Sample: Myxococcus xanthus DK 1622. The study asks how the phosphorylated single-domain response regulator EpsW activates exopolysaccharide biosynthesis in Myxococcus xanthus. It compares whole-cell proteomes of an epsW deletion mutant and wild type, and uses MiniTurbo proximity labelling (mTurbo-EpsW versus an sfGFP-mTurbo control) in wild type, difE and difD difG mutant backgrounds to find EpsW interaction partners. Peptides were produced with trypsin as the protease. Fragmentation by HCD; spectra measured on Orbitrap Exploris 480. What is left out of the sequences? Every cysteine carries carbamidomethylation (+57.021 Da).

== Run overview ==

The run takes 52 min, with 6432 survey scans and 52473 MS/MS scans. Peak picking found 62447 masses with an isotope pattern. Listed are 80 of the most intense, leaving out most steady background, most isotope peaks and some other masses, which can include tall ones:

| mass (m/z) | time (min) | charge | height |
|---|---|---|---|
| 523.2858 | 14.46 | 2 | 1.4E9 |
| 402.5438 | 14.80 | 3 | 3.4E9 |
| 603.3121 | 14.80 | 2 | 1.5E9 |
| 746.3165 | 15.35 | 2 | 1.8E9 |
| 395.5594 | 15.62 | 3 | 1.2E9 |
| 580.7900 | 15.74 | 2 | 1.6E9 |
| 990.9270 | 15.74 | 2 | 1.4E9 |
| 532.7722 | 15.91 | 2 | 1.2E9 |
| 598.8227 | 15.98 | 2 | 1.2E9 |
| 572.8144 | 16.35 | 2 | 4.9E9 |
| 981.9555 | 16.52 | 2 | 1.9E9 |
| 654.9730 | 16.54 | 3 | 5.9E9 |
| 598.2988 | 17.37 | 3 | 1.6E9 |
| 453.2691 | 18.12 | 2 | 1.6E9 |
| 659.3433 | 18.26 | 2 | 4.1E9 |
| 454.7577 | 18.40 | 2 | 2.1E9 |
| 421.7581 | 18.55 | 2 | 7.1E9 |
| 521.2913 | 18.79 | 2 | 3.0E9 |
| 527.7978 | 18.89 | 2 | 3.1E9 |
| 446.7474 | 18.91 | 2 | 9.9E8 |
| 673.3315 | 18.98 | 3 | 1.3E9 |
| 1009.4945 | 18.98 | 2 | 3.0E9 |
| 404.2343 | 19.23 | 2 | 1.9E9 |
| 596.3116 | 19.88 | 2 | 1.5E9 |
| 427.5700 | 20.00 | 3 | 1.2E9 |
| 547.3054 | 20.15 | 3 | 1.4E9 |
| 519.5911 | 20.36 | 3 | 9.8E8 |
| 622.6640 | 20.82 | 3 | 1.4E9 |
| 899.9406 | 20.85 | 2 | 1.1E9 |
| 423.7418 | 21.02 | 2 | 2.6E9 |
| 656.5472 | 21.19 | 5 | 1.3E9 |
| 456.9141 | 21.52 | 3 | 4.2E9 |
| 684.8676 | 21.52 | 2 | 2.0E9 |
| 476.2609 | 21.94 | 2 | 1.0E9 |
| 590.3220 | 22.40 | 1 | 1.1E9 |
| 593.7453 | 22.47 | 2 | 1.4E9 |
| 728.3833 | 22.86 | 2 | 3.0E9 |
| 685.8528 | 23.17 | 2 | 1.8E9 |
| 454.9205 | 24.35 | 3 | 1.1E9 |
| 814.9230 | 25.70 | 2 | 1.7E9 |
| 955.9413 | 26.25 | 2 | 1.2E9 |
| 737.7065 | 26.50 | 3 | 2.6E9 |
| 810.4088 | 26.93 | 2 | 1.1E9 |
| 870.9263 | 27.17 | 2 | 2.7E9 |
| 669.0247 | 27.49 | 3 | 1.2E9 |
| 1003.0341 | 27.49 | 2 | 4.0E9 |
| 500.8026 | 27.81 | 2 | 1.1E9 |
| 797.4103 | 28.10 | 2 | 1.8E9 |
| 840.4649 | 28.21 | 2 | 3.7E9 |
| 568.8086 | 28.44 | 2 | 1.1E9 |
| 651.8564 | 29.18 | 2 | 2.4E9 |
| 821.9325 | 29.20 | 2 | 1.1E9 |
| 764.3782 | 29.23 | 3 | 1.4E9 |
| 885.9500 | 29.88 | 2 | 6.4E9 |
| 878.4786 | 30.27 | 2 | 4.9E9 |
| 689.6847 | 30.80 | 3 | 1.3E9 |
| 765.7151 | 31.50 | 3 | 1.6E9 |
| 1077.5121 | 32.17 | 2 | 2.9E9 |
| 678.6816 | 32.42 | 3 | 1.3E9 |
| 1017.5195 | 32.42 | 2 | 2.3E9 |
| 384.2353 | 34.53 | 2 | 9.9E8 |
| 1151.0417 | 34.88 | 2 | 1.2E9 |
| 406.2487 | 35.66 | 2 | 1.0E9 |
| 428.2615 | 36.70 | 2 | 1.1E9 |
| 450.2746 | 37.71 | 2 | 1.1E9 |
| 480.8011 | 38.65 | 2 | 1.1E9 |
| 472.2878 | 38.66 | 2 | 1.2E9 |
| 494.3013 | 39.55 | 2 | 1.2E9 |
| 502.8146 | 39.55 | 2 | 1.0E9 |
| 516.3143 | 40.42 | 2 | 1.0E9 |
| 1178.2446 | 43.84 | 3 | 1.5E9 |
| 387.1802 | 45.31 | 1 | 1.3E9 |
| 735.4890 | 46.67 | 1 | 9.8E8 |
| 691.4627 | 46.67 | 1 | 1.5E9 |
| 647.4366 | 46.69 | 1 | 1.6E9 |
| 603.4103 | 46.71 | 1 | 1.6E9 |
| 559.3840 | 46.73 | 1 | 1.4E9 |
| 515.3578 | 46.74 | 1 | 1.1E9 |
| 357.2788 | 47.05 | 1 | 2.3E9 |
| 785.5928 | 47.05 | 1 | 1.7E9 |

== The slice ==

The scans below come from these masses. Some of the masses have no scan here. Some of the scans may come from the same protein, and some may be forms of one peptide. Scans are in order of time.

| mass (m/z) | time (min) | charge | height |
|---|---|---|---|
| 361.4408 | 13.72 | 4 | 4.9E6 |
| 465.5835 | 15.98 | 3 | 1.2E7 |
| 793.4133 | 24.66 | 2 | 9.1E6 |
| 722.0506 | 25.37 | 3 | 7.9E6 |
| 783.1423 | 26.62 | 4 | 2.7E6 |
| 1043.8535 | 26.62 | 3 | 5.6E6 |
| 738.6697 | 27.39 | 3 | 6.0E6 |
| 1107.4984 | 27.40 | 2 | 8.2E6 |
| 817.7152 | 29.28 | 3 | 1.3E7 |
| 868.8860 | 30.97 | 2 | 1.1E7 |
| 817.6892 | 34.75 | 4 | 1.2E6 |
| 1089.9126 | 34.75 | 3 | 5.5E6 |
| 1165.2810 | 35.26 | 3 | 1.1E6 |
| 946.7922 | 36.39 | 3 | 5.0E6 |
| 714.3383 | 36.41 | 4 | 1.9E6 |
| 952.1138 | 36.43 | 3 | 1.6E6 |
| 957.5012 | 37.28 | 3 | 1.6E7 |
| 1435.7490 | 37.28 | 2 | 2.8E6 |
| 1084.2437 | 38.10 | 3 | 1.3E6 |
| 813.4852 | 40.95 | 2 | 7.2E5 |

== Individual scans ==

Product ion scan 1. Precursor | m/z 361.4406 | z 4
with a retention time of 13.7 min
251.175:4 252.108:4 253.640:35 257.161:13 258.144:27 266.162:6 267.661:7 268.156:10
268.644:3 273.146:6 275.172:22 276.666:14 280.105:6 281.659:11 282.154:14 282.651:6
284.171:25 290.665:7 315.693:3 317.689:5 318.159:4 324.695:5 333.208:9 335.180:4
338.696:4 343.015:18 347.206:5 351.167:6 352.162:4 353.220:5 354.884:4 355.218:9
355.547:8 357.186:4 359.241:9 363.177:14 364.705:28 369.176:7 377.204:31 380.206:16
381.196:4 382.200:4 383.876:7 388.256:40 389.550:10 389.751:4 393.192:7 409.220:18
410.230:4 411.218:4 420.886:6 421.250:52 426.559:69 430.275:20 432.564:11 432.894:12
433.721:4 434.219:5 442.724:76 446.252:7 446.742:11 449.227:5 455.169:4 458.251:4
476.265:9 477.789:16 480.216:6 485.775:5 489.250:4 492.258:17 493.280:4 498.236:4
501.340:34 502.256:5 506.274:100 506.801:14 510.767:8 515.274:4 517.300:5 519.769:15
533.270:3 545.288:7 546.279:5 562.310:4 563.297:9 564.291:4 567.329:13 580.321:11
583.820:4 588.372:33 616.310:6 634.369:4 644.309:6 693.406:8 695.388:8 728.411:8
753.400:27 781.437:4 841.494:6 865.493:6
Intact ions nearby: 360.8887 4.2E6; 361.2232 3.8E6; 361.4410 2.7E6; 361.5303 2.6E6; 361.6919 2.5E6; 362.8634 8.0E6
Interpreted peaks: y3+ (409.220); y4+ (506.274); y4++ (253.640); y5+ (634.369); y5++ (317.689); y6+ (781.437); y8++ (519.769); y9++ (583.820); y9+++ (389.550); y10+++ (432.564); y4-NH3+ (489.250); y7-NH3++ (446.742); y8-H2O++ (510.767); b5-H2O+ (644.309); parent-NH3++++ (357.186); y10+++ 13C (432.894)
Candidates, best first:
1) FEKEQFKPYAR, very strong, 99%
Apparently also in the isolation window: KHNLSLLQK, 3+, precursor 360.89. Ions: b2+ (266.162); y2+ (275.172); b3+ (380.206); y3+ (388.256); y4+ (501.340); b5+ (580.321); y5+ (588.372); b6+ (693.406)

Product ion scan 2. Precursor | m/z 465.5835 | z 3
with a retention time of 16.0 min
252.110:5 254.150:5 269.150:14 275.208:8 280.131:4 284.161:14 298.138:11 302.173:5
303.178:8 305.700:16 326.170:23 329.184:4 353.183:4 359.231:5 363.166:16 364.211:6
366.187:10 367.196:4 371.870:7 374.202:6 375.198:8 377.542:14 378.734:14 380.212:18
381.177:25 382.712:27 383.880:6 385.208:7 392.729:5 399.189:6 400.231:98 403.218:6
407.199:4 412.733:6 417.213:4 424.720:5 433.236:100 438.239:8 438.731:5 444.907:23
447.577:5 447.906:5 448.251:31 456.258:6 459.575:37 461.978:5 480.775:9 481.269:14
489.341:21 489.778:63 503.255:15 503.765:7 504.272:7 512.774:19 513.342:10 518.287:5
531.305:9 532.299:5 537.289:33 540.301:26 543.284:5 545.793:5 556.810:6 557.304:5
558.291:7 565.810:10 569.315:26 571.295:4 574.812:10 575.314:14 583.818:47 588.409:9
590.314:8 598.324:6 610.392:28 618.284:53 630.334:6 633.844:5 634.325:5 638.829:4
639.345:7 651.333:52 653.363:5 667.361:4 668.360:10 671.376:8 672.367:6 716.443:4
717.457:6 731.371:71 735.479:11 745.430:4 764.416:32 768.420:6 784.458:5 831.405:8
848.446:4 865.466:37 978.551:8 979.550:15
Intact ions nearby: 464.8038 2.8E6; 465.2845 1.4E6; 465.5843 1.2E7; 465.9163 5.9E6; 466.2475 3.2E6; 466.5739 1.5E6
Interpreted peaks: y3+ (303.178); y4+ (400.231); y5+ (537.289); y5++ (269.150); y6+ (651.333); y6++ (326.170); y7+ (764.416); y7++ (382.712); y8+ (865.466); y8++ (433.236); y9+ (978.551); y9++ (489.778); y10++ (540.301); y11++ (583.818); y7-NH3++ (374.202); y8-NH3+ (848.446); y8-NH3++ (424.720); y9-H2O++ (480.775); y9-NH3++ (481.269); y11-H2O++ (574.812); b3-H2O+ (298.138); b4-H2O+ (399.189); internal NH (252.110); internal STL-H2O (284.161); internal STL (302.173); internal TLN (329.184); internal STLT (403.218); y11-H2O++ 13C (575.314)
Candidates, best first:
1) EVSTLTLNHPGAR, very strong, 99%
Apparently also in the isolation window: IKKGDELPPGVIK, 3+, precursor 465.28. Ions: y5+ (513.342); y6+ (610.392); b6+ (671.376); b7+ (784.458)

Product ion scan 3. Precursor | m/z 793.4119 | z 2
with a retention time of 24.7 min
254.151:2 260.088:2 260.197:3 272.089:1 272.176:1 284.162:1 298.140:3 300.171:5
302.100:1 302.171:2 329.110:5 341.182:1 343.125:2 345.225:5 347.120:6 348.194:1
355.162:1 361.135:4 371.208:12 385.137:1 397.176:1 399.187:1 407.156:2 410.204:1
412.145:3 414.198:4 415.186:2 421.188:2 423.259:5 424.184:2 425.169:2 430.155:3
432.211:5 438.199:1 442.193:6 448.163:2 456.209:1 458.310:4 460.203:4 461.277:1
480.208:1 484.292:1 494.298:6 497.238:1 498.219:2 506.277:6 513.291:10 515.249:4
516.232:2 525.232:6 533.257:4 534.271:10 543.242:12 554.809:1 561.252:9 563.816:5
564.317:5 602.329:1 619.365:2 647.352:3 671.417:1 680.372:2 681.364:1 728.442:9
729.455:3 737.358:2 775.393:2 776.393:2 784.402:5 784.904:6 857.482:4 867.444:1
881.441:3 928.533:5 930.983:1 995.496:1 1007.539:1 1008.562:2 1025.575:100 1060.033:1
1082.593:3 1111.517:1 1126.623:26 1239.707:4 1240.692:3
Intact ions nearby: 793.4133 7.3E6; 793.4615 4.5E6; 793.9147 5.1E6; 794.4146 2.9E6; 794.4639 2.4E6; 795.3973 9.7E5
Interpreted peaks: y3+ (345.225); y4+ (458.310); y6+ (671.417); y7+ (728.442); y8+ (857.482); y10+ (1025.575); y10++ (513.291); y11+ (1126.623); y11++ (563.816); y12+ (1239.707); b3+ (260.088); b4+ (347.120); b5+ (460.203); b6+ (561.252); y11-H2O++ (554.809); b4-H2O+ (329.110); b5-H2O+ (442.193); b6-H2O+ (543.242); a5+ (432.211); a6+ (533.257); parent-H2O++ (784.402); parent-NH3++ (784.904); internal SLT-H2O (284.162); internal PAE (298.140); internal SLT (302.171); internal PAEG (355.162); internal TPAE (399.187); y11++ 13C (564.317)
Candidates, best first:
1) GSDSLTPAEGNVILGR, very strong, 99%

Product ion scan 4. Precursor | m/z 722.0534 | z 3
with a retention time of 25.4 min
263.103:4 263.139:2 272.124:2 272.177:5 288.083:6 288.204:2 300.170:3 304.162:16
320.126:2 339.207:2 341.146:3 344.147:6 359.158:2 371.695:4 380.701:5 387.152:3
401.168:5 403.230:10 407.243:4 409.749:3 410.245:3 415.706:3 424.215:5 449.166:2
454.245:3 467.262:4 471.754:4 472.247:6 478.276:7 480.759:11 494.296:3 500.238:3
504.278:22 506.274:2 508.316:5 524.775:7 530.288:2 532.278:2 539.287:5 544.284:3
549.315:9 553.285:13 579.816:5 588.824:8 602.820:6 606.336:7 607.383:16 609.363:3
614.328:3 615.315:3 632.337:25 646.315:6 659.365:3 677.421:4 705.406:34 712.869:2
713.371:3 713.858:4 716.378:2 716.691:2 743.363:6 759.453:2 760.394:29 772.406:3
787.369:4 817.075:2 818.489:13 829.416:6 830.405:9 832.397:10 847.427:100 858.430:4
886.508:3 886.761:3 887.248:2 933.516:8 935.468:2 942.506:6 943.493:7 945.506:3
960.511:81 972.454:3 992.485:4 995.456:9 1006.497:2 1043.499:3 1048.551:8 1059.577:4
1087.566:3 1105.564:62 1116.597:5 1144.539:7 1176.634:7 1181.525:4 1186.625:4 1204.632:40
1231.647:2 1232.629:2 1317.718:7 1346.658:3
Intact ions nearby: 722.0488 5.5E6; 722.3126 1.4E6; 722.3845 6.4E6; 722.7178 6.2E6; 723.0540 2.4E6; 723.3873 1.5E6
Interpreted peaks: y2+ (304.162); y3+ (403.230); y4+ (504.278); y5+ (632.337); y6+ (760.394); y6++ (380.701); y7+ (847.427); y7++ (424.215); y8+ (960.511); y8++ (480.759); y9+ (1059.577); y10+ (1116.597); y12+ (1346.658); b4+ (407.243); b5+ (478.276); b6+ (549.315); b7+ (606.336); b8+ (705.406); b9+ (818.489); b9++ (409.749); b10+ (933.516); b10++ (467.262); b11+ (1048.551); b11++ (524.775); b12+ (1105.564); b12++ (553.285); b13+ (1204.632); b13++ (602.820); b14+ (1317.718); b14++ (659.365); y5-H2O+ (614.328); y5-NH3+ (615.315); y6-NH3+ (743.363); y6-H2O++ (371.695); y7-H2O+ (829.416); y7-NH3+ (830.405); y7-NH3++ (415.706); y8-H2O+ (942.506); y8-NH3+ (943.493); y8-H2O++ (471.754); y8-NH3++ (472.247); b12-H2O++ (544.284); b13-H2O+ (1186.625); a13+ (1176.634); parent-NH3+++ (716.378); internal DGV (272.124); internal DDG (288.083); internal LDD (344.147); internal DDGV (387.152); internal LDDG (401.168)
Candidates, best first:
1) GVIHAAGVLDDGVLSQQTVER, very strong, 99%

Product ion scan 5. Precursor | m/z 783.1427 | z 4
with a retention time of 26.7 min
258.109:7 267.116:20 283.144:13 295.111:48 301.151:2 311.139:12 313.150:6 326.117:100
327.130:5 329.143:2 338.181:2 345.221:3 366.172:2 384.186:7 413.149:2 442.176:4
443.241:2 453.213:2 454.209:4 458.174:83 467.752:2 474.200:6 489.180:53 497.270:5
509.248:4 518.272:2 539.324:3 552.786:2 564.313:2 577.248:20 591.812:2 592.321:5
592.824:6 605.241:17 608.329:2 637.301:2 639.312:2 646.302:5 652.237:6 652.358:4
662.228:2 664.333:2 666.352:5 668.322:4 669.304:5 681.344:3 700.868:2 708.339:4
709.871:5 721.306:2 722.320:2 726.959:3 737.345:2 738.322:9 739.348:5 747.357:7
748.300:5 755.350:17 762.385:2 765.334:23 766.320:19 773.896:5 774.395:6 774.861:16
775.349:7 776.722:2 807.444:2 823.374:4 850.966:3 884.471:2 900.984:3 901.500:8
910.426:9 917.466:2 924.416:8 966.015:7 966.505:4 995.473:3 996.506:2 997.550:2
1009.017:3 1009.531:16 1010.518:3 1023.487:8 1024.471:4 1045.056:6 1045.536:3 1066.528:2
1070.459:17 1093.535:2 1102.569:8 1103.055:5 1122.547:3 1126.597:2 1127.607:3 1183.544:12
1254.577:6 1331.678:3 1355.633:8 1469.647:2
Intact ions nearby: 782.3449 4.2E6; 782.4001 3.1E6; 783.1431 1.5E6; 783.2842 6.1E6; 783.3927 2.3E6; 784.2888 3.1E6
Interpreted peaks: y2+ (338.181); y4+ (509.248); y5+ (637.301); y6+ (708.339); y7+ (823.374); y8+ (924.416); y9+ (1023.487); y10+ (1122.547); y18++ (995.473); b7+ (681.344); y10-H2O++ (552.786); b7-NH3+ (664.333)
Candidates, best first:
1) QPAADVVVTATSPNLQGEQTVVTDAQGNYR, strong, 90%

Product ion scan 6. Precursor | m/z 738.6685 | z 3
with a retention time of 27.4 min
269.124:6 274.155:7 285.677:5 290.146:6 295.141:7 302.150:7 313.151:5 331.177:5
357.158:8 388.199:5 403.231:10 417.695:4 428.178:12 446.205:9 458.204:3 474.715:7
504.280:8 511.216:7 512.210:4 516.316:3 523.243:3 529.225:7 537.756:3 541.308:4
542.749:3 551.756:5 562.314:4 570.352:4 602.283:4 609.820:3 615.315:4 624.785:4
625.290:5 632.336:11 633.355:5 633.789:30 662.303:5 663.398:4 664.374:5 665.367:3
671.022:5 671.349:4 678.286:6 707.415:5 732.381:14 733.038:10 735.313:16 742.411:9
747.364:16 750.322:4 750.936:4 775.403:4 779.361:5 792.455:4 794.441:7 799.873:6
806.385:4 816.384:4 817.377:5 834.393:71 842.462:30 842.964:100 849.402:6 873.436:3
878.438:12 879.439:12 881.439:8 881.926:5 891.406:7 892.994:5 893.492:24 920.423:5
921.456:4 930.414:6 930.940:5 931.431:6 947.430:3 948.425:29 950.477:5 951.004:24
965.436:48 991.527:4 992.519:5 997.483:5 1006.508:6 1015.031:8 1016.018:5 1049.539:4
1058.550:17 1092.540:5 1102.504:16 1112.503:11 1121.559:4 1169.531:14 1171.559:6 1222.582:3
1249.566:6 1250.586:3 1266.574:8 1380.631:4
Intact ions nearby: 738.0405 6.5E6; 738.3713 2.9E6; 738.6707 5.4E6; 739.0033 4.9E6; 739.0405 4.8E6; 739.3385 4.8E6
Interpreted peaks: y2+ (290.146); y3+ (403.231); y4+ (504.280); y5+ (632.336); y6+ (747.364); y7++ (417.695); y8+ (965.436); y9+ (1112.503); y10+ (1169.531); y11+ (1266.574); y11++ (633.789); y12++ (662.303); b3+ (357.158); b4+ (458.204); b6+ (678.286); b7+ (735.313); b8+ (834.393); b9+ (891.406); b10+ (948.425); b12+ (1102.504); b13+ (1249.566); b14+ (1380.631); y5-NH3+ (615.315); y7-NH3+ (817.377); y8-H2O+ (947.430); y8-NH3++ (474.715); y11-H2O++ (624.785); y11-NH3++ (625.290); y18-H2O++ (920.423); b8-H2O+ (816.384); b10-H2O+ (930.414); a8+ (806.385); internal GGPG (269.124); internal PGF (302.150)
Candidates, best first:
1) CPVTGYGVGGPGFMSDQTLDR, very strong, 98%

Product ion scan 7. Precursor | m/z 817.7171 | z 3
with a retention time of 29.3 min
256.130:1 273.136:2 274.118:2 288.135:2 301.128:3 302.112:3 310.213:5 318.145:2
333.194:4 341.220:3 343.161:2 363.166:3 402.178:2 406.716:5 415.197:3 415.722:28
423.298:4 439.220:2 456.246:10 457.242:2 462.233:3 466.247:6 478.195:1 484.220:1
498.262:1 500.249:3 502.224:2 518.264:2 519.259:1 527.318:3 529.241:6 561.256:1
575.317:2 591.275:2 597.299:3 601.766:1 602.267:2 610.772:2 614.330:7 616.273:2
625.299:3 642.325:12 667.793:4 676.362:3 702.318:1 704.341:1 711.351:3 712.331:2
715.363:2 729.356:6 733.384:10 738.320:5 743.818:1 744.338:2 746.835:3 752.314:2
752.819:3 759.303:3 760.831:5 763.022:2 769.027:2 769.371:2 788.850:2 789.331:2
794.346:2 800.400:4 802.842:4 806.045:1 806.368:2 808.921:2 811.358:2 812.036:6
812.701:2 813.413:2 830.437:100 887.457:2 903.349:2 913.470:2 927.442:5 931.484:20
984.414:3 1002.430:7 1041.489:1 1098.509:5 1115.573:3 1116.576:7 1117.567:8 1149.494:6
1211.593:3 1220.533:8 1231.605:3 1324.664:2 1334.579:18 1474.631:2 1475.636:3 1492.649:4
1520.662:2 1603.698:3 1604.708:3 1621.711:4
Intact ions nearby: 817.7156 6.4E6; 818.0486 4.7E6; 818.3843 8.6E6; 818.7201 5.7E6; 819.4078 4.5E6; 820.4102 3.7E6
Interpreted peaks: y4+ (462.233); y5+ (575.317); y6+ (676.362); y7+ (733.384); y8+ (830.437); y8++ (415.722); y9+ (931.484); y9++ (466.247); y10+ (1117.567); y11+ (1231.605); b7+ (759.303); b10+ (1002.430); b11+ (1149.494); b12+ (1220.533); b12++ (610.772); b13+ (1334.579); b13++ (667.793); b14+ (1520.662); b14++ (760.831); b15+ (1621.711); b15++ (811.358); y8-NH3+ (813.413); y8-H2O++ (406.716); y9-H2O+ (913.470); y9-H2O++ (457.242); b10-H2O+ (984.414); b12-H2O++ (601.766); b14-NH3++ (752.314); b15-H2O+ (1603.698); b15-NH3++ (802.842); parent-NH3+++ (812.036); internal TPG (256.130); internal NW-CO (273.136); internal WT (288.135); internal NW (301.128); internal NWT (402.178); internal SNEF (478.195); b12-H2O++ 13C (602.267); b14-NH3++ 13C (752.819); b15-H2O+ 13C (1604.708)
Candidates, best first:
1) SGSNEFHGSVFANWTPGTLEGTR, very strong, 99%

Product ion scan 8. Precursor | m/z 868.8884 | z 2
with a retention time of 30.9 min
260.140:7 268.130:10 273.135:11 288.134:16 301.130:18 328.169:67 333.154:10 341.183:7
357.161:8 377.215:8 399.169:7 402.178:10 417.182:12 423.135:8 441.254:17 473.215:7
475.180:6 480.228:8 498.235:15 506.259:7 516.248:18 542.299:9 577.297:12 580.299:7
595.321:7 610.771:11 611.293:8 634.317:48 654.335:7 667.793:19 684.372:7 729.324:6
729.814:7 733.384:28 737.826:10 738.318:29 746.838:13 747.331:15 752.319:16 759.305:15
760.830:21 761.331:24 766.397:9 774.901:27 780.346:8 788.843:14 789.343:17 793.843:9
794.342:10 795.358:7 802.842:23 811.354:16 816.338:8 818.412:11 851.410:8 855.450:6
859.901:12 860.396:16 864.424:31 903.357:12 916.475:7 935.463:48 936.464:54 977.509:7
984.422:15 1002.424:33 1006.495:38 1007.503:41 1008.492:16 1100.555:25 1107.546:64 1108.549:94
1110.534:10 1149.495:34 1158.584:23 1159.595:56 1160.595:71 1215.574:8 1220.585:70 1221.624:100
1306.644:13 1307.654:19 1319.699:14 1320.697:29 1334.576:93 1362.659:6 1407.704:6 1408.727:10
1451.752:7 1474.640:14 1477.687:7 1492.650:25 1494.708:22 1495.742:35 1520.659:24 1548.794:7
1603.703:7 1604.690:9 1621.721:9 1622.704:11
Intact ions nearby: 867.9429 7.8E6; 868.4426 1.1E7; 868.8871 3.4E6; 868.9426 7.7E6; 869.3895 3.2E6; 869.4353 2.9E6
Relative to scan 7, this peptide measures about 714.37 Da lighter. Recurring here: scan 7's b11+, b12++, b13+, b13++, b14+, b14++, b15+ and b15++.
Interpreted peaks: b5+ (475.180); b7+ (759.305); b8+ (816.338); b9+ (903.357); b10+ (1002.424); b11+ (1149.495); b12++ (610.771); b13+ (1334.576); b13++ (667.793); b14+ (1520.659); b14++ (760.830); b15+ (1621.721); b15++ (811.354); b10-H2O+ (984.422); b14-NH3++ (752.319); b15-H2O+ (1603.703); b15-NH3+ (1604.690); b15-NH3++ (802.842); b14++ 13C (761.331)
Candidates, best first:
1) SGSNEFHGSVFANWTP, very strong, 99%

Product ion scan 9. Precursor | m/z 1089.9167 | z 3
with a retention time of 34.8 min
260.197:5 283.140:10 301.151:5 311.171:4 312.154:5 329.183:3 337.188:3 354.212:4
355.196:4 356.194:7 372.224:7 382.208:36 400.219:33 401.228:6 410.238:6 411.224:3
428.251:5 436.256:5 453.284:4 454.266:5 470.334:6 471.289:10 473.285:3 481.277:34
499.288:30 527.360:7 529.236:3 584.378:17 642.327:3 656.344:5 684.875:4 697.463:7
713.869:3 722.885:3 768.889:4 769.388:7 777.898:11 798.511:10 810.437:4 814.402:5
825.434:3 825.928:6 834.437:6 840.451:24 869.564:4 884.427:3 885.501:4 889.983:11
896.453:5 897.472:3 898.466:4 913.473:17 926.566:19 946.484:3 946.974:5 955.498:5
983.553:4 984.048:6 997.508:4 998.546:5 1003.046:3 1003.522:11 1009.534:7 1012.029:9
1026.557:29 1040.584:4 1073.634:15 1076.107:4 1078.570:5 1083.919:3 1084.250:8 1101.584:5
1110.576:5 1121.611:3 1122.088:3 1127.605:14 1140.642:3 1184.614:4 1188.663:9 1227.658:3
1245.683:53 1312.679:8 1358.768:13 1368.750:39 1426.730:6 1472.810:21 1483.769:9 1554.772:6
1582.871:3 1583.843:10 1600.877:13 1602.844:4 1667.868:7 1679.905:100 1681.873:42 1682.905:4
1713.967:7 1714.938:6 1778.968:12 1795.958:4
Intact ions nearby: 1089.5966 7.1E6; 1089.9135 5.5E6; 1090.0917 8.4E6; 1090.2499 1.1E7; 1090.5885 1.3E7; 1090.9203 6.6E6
Interpreted peaks: y2+ (260.197); y4+ (470.334); y5+ (527.360); y6+ (584.378); y7+ (697.463); y8+ (798.511); y10+ (926.566); y11+ (1073.634); y12+ (1188.663); y13+ (1245.683); y14+ (1358.768); y15+ (1472.810); y16+ (1600.877); y17+ (1713.967); y24++ (1227.658); b5+ (656.344); b7+ (814.402); b8+ (913.473); b9+ (1026.557); b10+ (1127.605); b11+ (1184.614); b12+ (1312.679); b13+ (1426.730); b13++ (713.869); b14+ (1554.772); b14++ (777.898); b15+ (1667.868); b15++ (834.437); b16++ (898.466); b17++ (955.498); b18++ (1012.029); y16-H2O+ (1582.871); y16-NH3+ (1583.843); b8-NH3+ (896.453); b9-NH3+ (1009.534); b10-NH3+ (1110.576); b14-H2O++ (768.889); b14-NH3++ (769.388); b15-H2O++ (825.434); b15-NH3++ (825.928); b17-H2O++ (946.484); b17-NH3++ (946.974); b18-NH3++ (1003.522); parent-H2O+++ (1083.919); parent-NH3+++ (1084.250); internal TLGG (329.183); internal NQL (356.194)
Candidates, best first:
1) QIREEGTVITGQNQLQNLGDFGATLGGPILK, very strong, 99%
Apparently also in the isolation window: AGATVVPVDPGLSEAELVNIAR, 2+, precursor 1089.59. Ions: b4+ (301.151); b5+ (400.219); y4+ (473.285); b6+ (499.288); b9+ (810.437); y10+ (1101.584); y13+ (1368.750); y14+ (1483.769); y16+ (1679.905); y17+ (1778.968)

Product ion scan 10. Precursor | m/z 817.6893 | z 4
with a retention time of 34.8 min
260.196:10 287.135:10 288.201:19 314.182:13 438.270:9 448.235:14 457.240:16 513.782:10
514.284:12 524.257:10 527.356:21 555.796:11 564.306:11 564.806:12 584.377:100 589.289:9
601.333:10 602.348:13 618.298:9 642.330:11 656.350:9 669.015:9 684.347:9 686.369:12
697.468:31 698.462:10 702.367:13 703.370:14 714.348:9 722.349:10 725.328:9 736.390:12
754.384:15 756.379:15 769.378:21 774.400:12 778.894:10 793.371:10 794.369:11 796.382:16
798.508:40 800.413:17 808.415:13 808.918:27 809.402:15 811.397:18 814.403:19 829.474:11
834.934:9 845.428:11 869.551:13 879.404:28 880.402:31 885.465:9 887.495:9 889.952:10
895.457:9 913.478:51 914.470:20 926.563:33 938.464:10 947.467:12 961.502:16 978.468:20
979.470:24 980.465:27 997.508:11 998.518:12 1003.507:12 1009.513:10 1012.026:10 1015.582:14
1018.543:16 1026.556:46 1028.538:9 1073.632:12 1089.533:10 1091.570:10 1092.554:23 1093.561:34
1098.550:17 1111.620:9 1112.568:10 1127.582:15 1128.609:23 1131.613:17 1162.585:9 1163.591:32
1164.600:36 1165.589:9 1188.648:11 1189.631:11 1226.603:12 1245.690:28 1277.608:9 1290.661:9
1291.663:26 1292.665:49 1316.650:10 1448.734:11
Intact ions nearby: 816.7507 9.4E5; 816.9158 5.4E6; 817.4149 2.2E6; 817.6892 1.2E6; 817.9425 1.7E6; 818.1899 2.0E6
The same neutral mass as scan 9, in a different charge state and at about the same time. The peaks in common include that scan's y5+, y6+, y7+, y8+, y10+, y11+, y12+ and y13+.
Interpreted peaks: y2+ (260.196); y5+ (527.356); y6+ (584.377); y7+ (697.468); y8+ (798.508); y9+ (869.551); y10+ (926.563); y11+ (1073.632); y12+ (1188.648); y13+ (1245.690); b7+ (814.403); b8+ (913.478); b8++ (457.240); b9+ (1026.556); b9++ (513.782); b10++ (564.306); b18++ (1012.026); b7-H2O+ (796.382); b8-H2O+ (895.457); b8-H2O++ (448.235); b10-NH3++ (555.796); b14-NH3++ (769.378); b16-NH3++ (889.952); b18-NH3++ (1003.507); b20-NH3++ (1089.533); b21-H2O++ (1162.585); b23-H2O++ (1226.603); b24-NH3++ (1277.608); internal TGQ (287.135); b9++ 13C (514.284); b10++ 13C (564.806)
Candidates, best first:
1) QIREEGTVITGQNQLQNLGDFGATLGGPILK, strong, 90%

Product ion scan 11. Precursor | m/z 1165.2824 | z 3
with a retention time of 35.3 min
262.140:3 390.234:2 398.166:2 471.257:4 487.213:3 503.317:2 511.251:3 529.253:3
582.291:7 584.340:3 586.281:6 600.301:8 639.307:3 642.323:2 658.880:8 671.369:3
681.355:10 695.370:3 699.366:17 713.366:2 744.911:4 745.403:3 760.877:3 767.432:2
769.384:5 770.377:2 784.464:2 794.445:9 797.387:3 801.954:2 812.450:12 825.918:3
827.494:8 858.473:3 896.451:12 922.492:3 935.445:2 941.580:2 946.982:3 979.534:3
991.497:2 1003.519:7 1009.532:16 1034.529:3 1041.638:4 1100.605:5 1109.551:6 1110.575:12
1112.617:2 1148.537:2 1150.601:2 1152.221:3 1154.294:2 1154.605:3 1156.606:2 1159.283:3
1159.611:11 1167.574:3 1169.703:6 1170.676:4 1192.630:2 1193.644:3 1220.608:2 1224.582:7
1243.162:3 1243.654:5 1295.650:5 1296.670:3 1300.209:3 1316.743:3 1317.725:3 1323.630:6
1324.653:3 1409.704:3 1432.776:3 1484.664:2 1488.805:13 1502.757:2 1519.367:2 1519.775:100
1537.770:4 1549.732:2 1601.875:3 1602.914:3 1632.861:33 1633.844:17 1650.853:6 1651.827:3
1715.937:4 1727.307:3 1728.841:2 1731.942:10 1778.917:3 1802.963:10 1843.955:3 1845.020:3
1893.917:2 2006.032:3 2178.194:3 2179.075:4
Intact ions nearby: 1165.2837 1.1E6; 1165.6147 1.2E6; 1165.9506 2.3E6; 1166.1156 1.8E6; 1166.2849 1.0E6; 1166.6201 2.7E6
Interpreted peaks: y2+ (262.140); y3+ (390.234); y4+ (503.317); y8+ (827.494); y10+ (1041.638); y12+ (1169.703); y13+ (1316.743); y13++ (658.880); y15+ (1488.805); y15++ (744.911); y16+ (1601.875); y17+ (1715.937); y17++ (858.473); y18+ (1843.955); y18++ (922.492); y23++ (1192.630); y24++ (1243.162); b5+ (639.307); b7+ (797.387); b8+ (896.451); b9+ (1009.532); b10+ (1110.575); b12+ (1295.650); b13+ (1409.704); b14+ (1537.770); b14++ (769.384); b15+ (1650.853); b15++ (825.918); b16+ (1778.917); b17++ (946.982); b18+ (2006.032); b18++ (1003.519); b14-H2O+ (1519.775); b14-NH3++ (760.877); b15-H2O+ (1632.861); b15-NH3+ (1633.844); parent-H2O+++ (1159.283); parent-NH3+++ (1159.611); y24++ 13C (1243.654)
Candidates, best first:
1) (pyro)-QIREEGTVITGQNQLQNLGDFGATLGGPILKDK, very strong, 99%

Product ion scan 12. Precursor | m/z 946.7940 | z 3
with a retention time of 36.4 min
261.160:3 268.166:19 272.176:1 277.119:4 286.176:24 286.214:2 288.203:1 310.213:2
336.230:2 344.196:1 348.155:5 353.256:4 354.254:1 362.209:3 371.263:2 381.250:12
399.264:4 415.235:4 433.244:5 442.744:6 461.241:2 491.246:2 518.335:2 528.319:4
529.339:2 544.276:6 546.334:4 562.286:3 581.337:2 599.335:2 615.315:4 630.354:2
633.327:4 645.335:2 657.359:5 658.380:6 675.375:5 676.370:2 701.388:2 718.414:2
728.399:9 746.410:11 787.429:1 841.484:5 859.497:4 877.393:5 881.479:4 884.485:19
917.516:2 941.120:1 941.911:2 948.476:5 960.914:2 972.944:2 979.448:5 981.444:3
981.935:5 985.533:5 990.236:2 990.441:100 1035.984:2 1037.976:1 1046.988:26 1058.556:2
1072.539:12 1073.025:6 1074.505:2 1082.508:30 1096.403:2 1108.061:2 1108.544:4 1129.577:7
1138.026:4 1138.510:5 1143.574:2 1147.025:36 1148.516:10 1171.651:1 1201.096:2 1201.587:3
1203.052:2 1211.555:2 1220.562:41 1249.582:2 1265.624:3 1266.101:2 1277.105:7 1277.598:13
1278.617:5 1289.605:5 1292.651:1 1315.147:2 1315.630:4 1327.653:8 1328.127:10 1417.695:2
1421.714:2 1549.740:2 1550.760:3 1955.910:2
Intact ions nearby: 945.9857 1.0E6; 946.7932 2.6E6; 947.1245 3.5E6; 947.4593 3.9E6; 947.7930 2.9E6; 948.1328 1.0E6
Interpreted peaks: y2+ (288.203); y4+ (529.339); y5+ (658.380); y6+ (787.429); y7+ (884.485); y7++ (442.744); y8+ (985.533); y10+ (1129.577); y11+ (1289.605); y13+ (1417.695); y16++ (877.393); y17++ (941.911); y18++ (990.441); y19++ (1046.988); y20++ (1082.508); y21++ (1147.025); y22++ (1220.562); y23++ (1277.105); b3+ (286.176); b4+ (399.264); b5+ (546.334); b6+ (675.375); b7+ (746.410); b8+ (859.497); b13+ (1421.714); b15+ (1549.740); y18-H2O++ (981.444); y18-NH3++ (981.935); y19-H2O++ (1037.976); y21-H2O++ (1138.026); y21-NH3++ (1138.510); y22-H2O++ (1211.555); b3-H2O+ (268.166); b4-H2O+ (381.250); b5-H2O+ (528.319); b6-H2O+ (657.359); b7-H2O+ (728.399); b8-H2O+ (841.484); a5+ (518.335); a7+ (718.414); parent-NH3+++ (941.120); internal LF (261.160); internal FE (277.119); internal TLF-H2O (344.196); internal FEA (348.155); internal TLF (362.209); internal LFEA (461.241); y23++ 13C (1277.598)
Candidates, best first:
1) ALTLFEALPEGQEGACGSTPEEQLLR, carrying a sodium ion in place of a proton (+21.982 Da) at an undetermined site, strong, 90%

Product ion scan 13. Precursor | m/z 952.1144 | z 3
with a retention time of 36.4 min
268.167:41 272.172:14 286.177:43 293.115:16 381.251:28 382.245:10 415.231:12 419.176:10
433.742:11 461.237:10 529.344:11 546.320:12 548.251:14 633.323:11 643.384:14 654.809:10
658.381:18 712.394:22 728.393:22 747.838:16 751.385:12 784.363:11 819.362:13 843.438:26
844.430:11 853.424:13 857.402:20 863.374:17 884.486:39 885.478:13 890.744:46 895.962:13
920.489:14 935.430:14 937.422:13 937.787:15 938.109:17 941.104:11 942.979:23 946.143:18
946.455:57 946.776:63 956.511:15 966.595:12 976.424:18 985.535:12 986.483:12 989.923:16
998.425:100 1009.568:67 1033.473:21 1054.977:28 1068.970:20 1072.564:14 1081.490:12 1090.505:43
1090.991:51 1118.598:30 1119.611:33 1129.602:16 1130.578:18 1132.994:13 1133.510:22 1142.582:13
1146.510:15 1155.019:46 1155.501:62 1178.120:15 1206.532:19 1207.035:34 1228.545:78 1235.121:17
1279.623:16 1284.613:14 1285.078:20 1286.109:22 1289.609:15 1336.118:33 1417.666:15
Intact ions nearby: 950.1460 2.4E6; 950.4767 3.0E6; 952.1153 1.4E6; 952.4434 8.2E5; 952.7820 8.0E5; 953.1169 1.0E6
Compared with scan 12, this peptide measures about 15.96 Da heavier. The peaks in common include scan 12's b3+, y4+, y5+, y7+, y8+, y10+, y11+ and y13+. Moved by the same mass, divided by the ion's charge: scan 12's y18++ to 998.425, y19++ to 1054.977, y20++ to 1090.505, y21++ to 1155.019, y22++ to 1228.545.
Interpreted peaks: y4+ (529.344); y5+ (658.381); y7+ (884.486); y8+ (985.535); y9+ (1072.564); y10+ (1129.602); y11+ (1289.609); y13+ (1417.666); y18++ (998.425); y19++ (1054.977); y20++ (1090.505); y21++ (1155.019); y22++ (1228.545); y23++ (1285.078); y24+++ (890.744); b3+ (286.177); b5+ (546.320); y7-H2O++ (433.742); y16-H2O++ (857.402); y18-NH3++ (989.923); y20-H2O++ (1081.490); y21-NH3++ (1146.510); b3-H2O+ (268.167); b4-H2O+ (381.251); b7-H2O+ (728.393); parent-NH3+++ (946.455); internal LFEA (461.237)
Candidates, best first:
1) ALTLFEALPEGQEGACGSTPEEQLLR with a potassium ion in place of a proton (+37.956 Da) (unlocalised), strong, 90%

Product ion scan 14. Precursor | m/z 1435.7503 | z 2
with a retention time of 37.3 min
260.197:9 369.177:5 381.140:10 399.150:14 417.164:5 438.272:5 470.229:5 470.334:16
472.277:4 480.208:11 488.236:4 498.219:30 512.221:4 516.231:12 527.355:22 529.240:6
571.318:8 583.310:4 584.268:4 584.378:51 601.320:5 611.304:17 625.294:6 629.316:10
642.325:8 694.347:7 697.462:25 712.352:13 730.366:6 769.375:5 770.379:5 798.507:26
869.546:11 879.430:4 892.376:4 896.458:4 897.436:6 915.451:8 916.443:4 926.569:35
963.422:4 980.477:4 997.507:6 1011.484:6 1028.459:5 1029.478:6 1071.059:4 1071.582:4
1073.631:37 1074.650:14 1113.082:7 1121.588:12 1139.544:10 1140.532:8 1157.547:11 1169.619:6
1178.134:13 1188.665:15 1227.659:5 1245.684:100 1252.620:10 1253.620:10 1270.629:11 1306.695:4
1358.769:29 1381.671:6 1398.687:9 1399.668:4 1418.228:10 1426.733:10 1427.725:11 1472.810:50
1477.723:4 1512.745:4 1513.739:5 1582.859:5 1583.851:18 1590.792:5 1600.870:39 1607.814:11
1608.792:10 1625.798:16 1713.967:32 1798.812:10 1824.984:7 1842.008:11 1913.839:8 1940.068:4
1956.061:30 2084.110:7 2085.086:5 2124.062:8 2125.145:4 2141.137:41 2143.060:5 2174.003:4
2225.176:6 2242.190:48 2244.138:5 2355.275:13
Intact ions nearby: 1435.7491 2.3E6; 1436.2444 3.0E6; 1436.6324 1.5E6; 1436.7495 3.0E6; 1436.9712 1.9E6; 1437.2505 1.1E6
Against scan 10, the neutral mass is about 397.24 Da lighter. Shared peaks include that scan's y6+, y7+, y8+, y9+, y10+, y11+, y12+ and y13+. Moved by the same mass: scan 10's b7+ to 417.164 (b4+ here), b8+ to 516.231 (b5+ here), b9+ to 629.316 (b6+ here).
Interpreted peaks: y2+ (260.197); y4+ (470.334); y5+ (527.355); y6+ (584.378); y7+ (697.462); y8+ (798.507); y9+ (869.546); y10+ (926.569); y11+ (1073.631); y12+ (1188.665); y13+ (1245.684); y14+ (1358.769); y15+ (1472.810); y16+ (1600.870); y17+ (1713.967); y18+ (1842.008); y19+ (1956.061); y20+ (2084.110); y21+ (2141.137); y21++ (1071.059); y22+ (2242.190); y22++ (1121.588); y23+ (2355.275); y23++ (1178.134); y24++ (1227.659); y26++ (1306.695); b4+ (417.164); b5+ (516.231); b6+ (629.316); b7+ (730.366); b9+ (915.451); b10+ (1029.478); b11+ (1157.547); b12+ (1270.629); b13+ (1398.687); b14+ (1512.745); b15+ (1625.798); y16-H2O+ (1582.859); y16-NH3+ (1583.851); y18-NH3+ (1824.984); y22-NH3+ (2225.176); y22-NH3++ (1113.082); y23-NH3++ (1169.619); b4-H2O+ (399.150); b5-H2O+ (498.219); b6-H2O+ (611.304); b7-H2O+ (712.352); b8-H2O+ (769.375); b9-H2O+ (897.436); b10-H2O+ (1011.484); b11-H2O+ (1139.544); b11-NH3+ (1140.532); b12-H2O+ (1252.620); b12-NH3+ (1253.620); b13-NH3+ (1381.671); b15-H2O+ (1607.814); b15-NH3+ (1608.792); a5+ (488.236); a6+ (601.320); parent-H2O++ (1426.733); b14+ 13C (1513.739)
Candidates, best first:
1) EEGTVITGQNQLQNLGDFGATLGGPILK, very strong, 99%

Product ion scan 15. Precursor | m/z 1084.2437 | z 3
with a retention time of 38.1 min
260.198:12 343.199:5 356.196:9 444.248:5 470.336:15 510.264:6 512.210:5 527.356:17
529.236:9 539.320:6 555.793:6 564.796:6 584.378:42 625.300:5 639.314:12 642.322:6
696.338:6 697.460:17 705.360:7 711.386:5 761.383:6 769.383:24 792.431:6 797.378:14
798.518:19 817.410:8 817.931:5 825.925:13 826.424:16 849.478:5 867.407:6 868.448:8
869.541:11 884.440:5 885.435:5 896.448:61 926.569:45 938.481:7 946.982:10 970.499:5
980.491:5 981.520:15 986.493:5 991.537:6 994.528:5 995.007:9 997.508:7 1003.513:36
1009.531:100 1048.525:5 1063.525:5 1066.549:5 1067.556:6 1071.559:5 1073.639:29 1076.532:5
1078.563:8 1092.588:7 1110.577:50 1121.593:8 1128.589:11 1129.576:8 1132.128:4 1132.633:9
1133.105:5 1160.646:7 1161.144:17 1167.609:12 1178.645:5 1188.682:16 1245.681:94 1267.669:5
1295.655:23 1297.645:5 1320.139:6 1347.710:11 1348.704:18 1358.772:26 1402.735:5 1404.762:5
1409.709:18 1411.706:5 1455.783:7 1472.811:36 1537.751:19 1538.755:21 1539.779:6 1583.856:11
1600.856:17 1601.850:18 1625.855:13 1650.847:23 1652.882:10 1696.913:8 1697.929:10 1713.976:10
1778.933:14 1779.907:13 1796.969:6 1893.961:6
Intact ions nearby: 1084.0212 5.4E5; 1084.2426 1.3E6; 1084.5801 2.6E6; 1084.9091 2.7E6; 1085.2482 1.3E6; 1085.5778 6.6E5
Relative to scan 10, the neutral mass is about 17.02 Da lighter. Shared peaks include that scan's y5+, y6+, y7+, y8+, y9+, y10+, y11+ and y13+. Shifted by that mass, divided by the ion's charge: scan 10's b7+ to 797.378, b8+ to 896.448, b9+ to 1009.531, b10++ to 555.793, b18++ to 1003.513.
Interpreted peaks: y2+ (260.198); y4+ (470.336); y5+ (527.356); y6+ (584.378); y7+ (697.460); y8+ (798.518); y9+ (869.541); y10+ (926.569); y11+ (1073.639); y12+ (1188.682); y13+ (1245.681); y14+ (1358.772); y15+ (1472.811); y16+ (1600.856); y17+ (1713.976); y22++ (1121.593); b4+ (510.264); b5+ (639.314); b6+ (696.338); b7+ (797.378); b8+ (896.448); b9+ (1009.531); b10+ (1110.577); b10++ (555.793); b11+ (1167.609); b12+ (1295.655); b13+ (1409.709); b13++ (705.360); b14+ (1537.751); b14++ (769.383); b15+ (1650.847); b15++ (825.925); b16+ (1778.933); b17++ (946.982); b18++ (1003.513); y15-NH3+ (1455.783); y16-NH3+ (1583.856); y16-NH3++ (792.431); y17-NH3+ (1696.913); b9-H2O+ (991.537); b10-H2O+ (1092.588); b15-NH3++ (817.410); b17-NH3++ (938.481); b18-H2O++ (994.528); b18-NH3++ (995.007); a8+ (868.448); a12+ (1267.669); parent-NH3+++ (1078.563); parent++ (1625.855); internal GATL (343.199); internal NQL (356.196); b15++ 13C (826.424); b14+ 13C (1538.755); y16+ 13C (1601.850); y17-NH3+ 13C (1697.929)
Candidates, best first:
1) (pyro)-QIREEGTVITGQNQLQNLGDFGATLGGPILK, very strong, 99%

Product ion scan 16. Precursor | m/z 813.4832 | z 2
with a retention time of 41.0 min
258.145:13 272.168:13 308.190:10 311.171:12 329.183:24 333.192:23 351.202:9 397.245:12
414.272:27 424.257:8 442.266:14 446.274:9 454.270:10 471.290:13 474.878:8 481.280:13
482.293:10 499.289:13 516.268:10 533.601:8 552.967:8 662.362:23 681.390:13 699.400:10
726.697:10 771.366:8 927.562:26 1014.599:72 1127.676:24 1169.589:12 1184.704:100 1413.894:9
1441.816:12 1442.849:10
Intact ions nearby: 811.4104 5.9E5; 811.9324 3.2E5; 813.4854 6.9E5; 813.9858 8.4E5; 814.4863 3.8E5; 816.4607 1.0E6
Interpreted peaks: y2+ (333.192); y3+ (446.274); y8+ (927.562); y9+ (1014.599); y10+ (1127.676); y11+ (1184.704); y14+ (1441.816); b4+ (329.183); b5+ (442.266); b6+ (499.289); b8+ (699.400); b4-H2O+ (311.171); b5-H2O+ (424.257); b6-H2O+ (481.280); b8-H2O+ (681.390); a5+ (414.272); a6+ (471.290); internal SGL (258.145); internal PASLI (482.293)
Candidates, best first:
1) LASGLGLSLPASLIWK, very strong, 99%

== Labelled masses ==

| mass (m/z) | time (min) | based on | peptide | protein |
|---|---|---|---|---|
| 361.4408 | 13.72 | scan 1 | FEKEQFKPYAR | oar |
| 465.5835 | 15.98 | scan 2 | EVSTLTLNHPGAR | Polyketide synthase type I (Q1D3S9) |
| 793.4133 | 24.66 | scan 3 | GSDSLTPAEGNVILGR | Polyketide synthase type I (Q1D3S9) |
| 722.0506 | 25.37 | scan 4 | GVIHAAGVLDDGVLSQQTVER | Polyketide synthase type I (Q1D3S9) |
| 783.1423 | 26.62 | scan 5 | QPAADVVVTATSPNLQGEQTVVTDAQGNYR | oar |
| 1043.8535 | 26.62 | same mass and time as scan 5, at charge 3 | QPAADVVVTATSPNLQGEQTVVTDAQGNYR | oar |
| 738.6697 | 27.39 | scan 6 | CPVTGYGVGGPGFMSDQTLDR | a variant or close relative of oar |
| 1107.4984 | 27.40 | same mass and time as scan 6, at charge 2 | CPVTGYGVGGPGFMSDQTLDR | a variant or close relative of oar |
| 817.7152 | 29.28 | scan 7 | SGSNEFHGSVFANWTPGTLEGTR | oar |
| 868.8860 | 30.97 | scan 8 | SGSNEFHGSVFANWTP | oar |
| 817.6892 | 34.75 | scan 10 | QIREEGTVITGQNQLQNLGDFGATLGGPILK | oar |
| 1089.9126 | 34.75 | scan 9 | QIREEGTVITGQNQLQNLGDFGATLGGPILK | oar |
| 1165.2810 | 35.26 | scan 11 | (pyro)-QIREEGTVITGQNQLQNLGDFGATLGGPILKDK | oar |
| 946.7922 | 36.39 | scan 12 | ALTLFEALPEGQEGACGSTPEEQLLR with a sodium ion in place of a proton (+21.982 Da); the site is not settled | a variant or close relative of oar |
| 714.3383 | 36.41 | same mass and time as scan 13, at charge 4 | ALTLFEALPEGQEGACGSTPEEQLLR, carrying a potassium ion in place of a proton (+37.956 Da) at an undetermined site | a variant or close relative of oar |
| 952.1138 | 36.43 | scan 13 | ALTLFEALPEGQEGACGSTPEEQLLR plus a potassium ion in place of a proton (+37.956 Da), site not determined | a variant or close relative of oar |
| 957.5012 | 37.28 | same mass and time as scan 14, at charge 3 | EEGTVITGQNQLQNLGDFGATLGGPILK | oar |
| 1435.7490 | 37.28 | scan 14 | EEGTVITGQNQLQNLGDFGATLGGPILK | oar |
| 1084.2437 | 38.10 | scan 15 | (pyro)-QIREEGTVITGQNQLQNLGDFGATLGGPILK | oar |
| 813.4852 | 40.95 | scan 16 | LASGLGLSLPASLIWK | Polyketide synthase type I (Q1D3S9) |

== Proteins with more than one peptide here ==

- Scans 1, 5, 6, 7, 8, 9, 10, 11, 12, 13, 14 and 15: 9 peptides of TonB-dependent transporter Oar (oar, P38370) or of its close relatives.
- Scans 2, 3, 4 and 16: 4 peptides of Polyketide synthase type I (MXAN_4526, Q1D3S9). These scans cover residues 1741-1753, 1851-1871, 1965-1980 and 2090-2105 of its 2146 residues.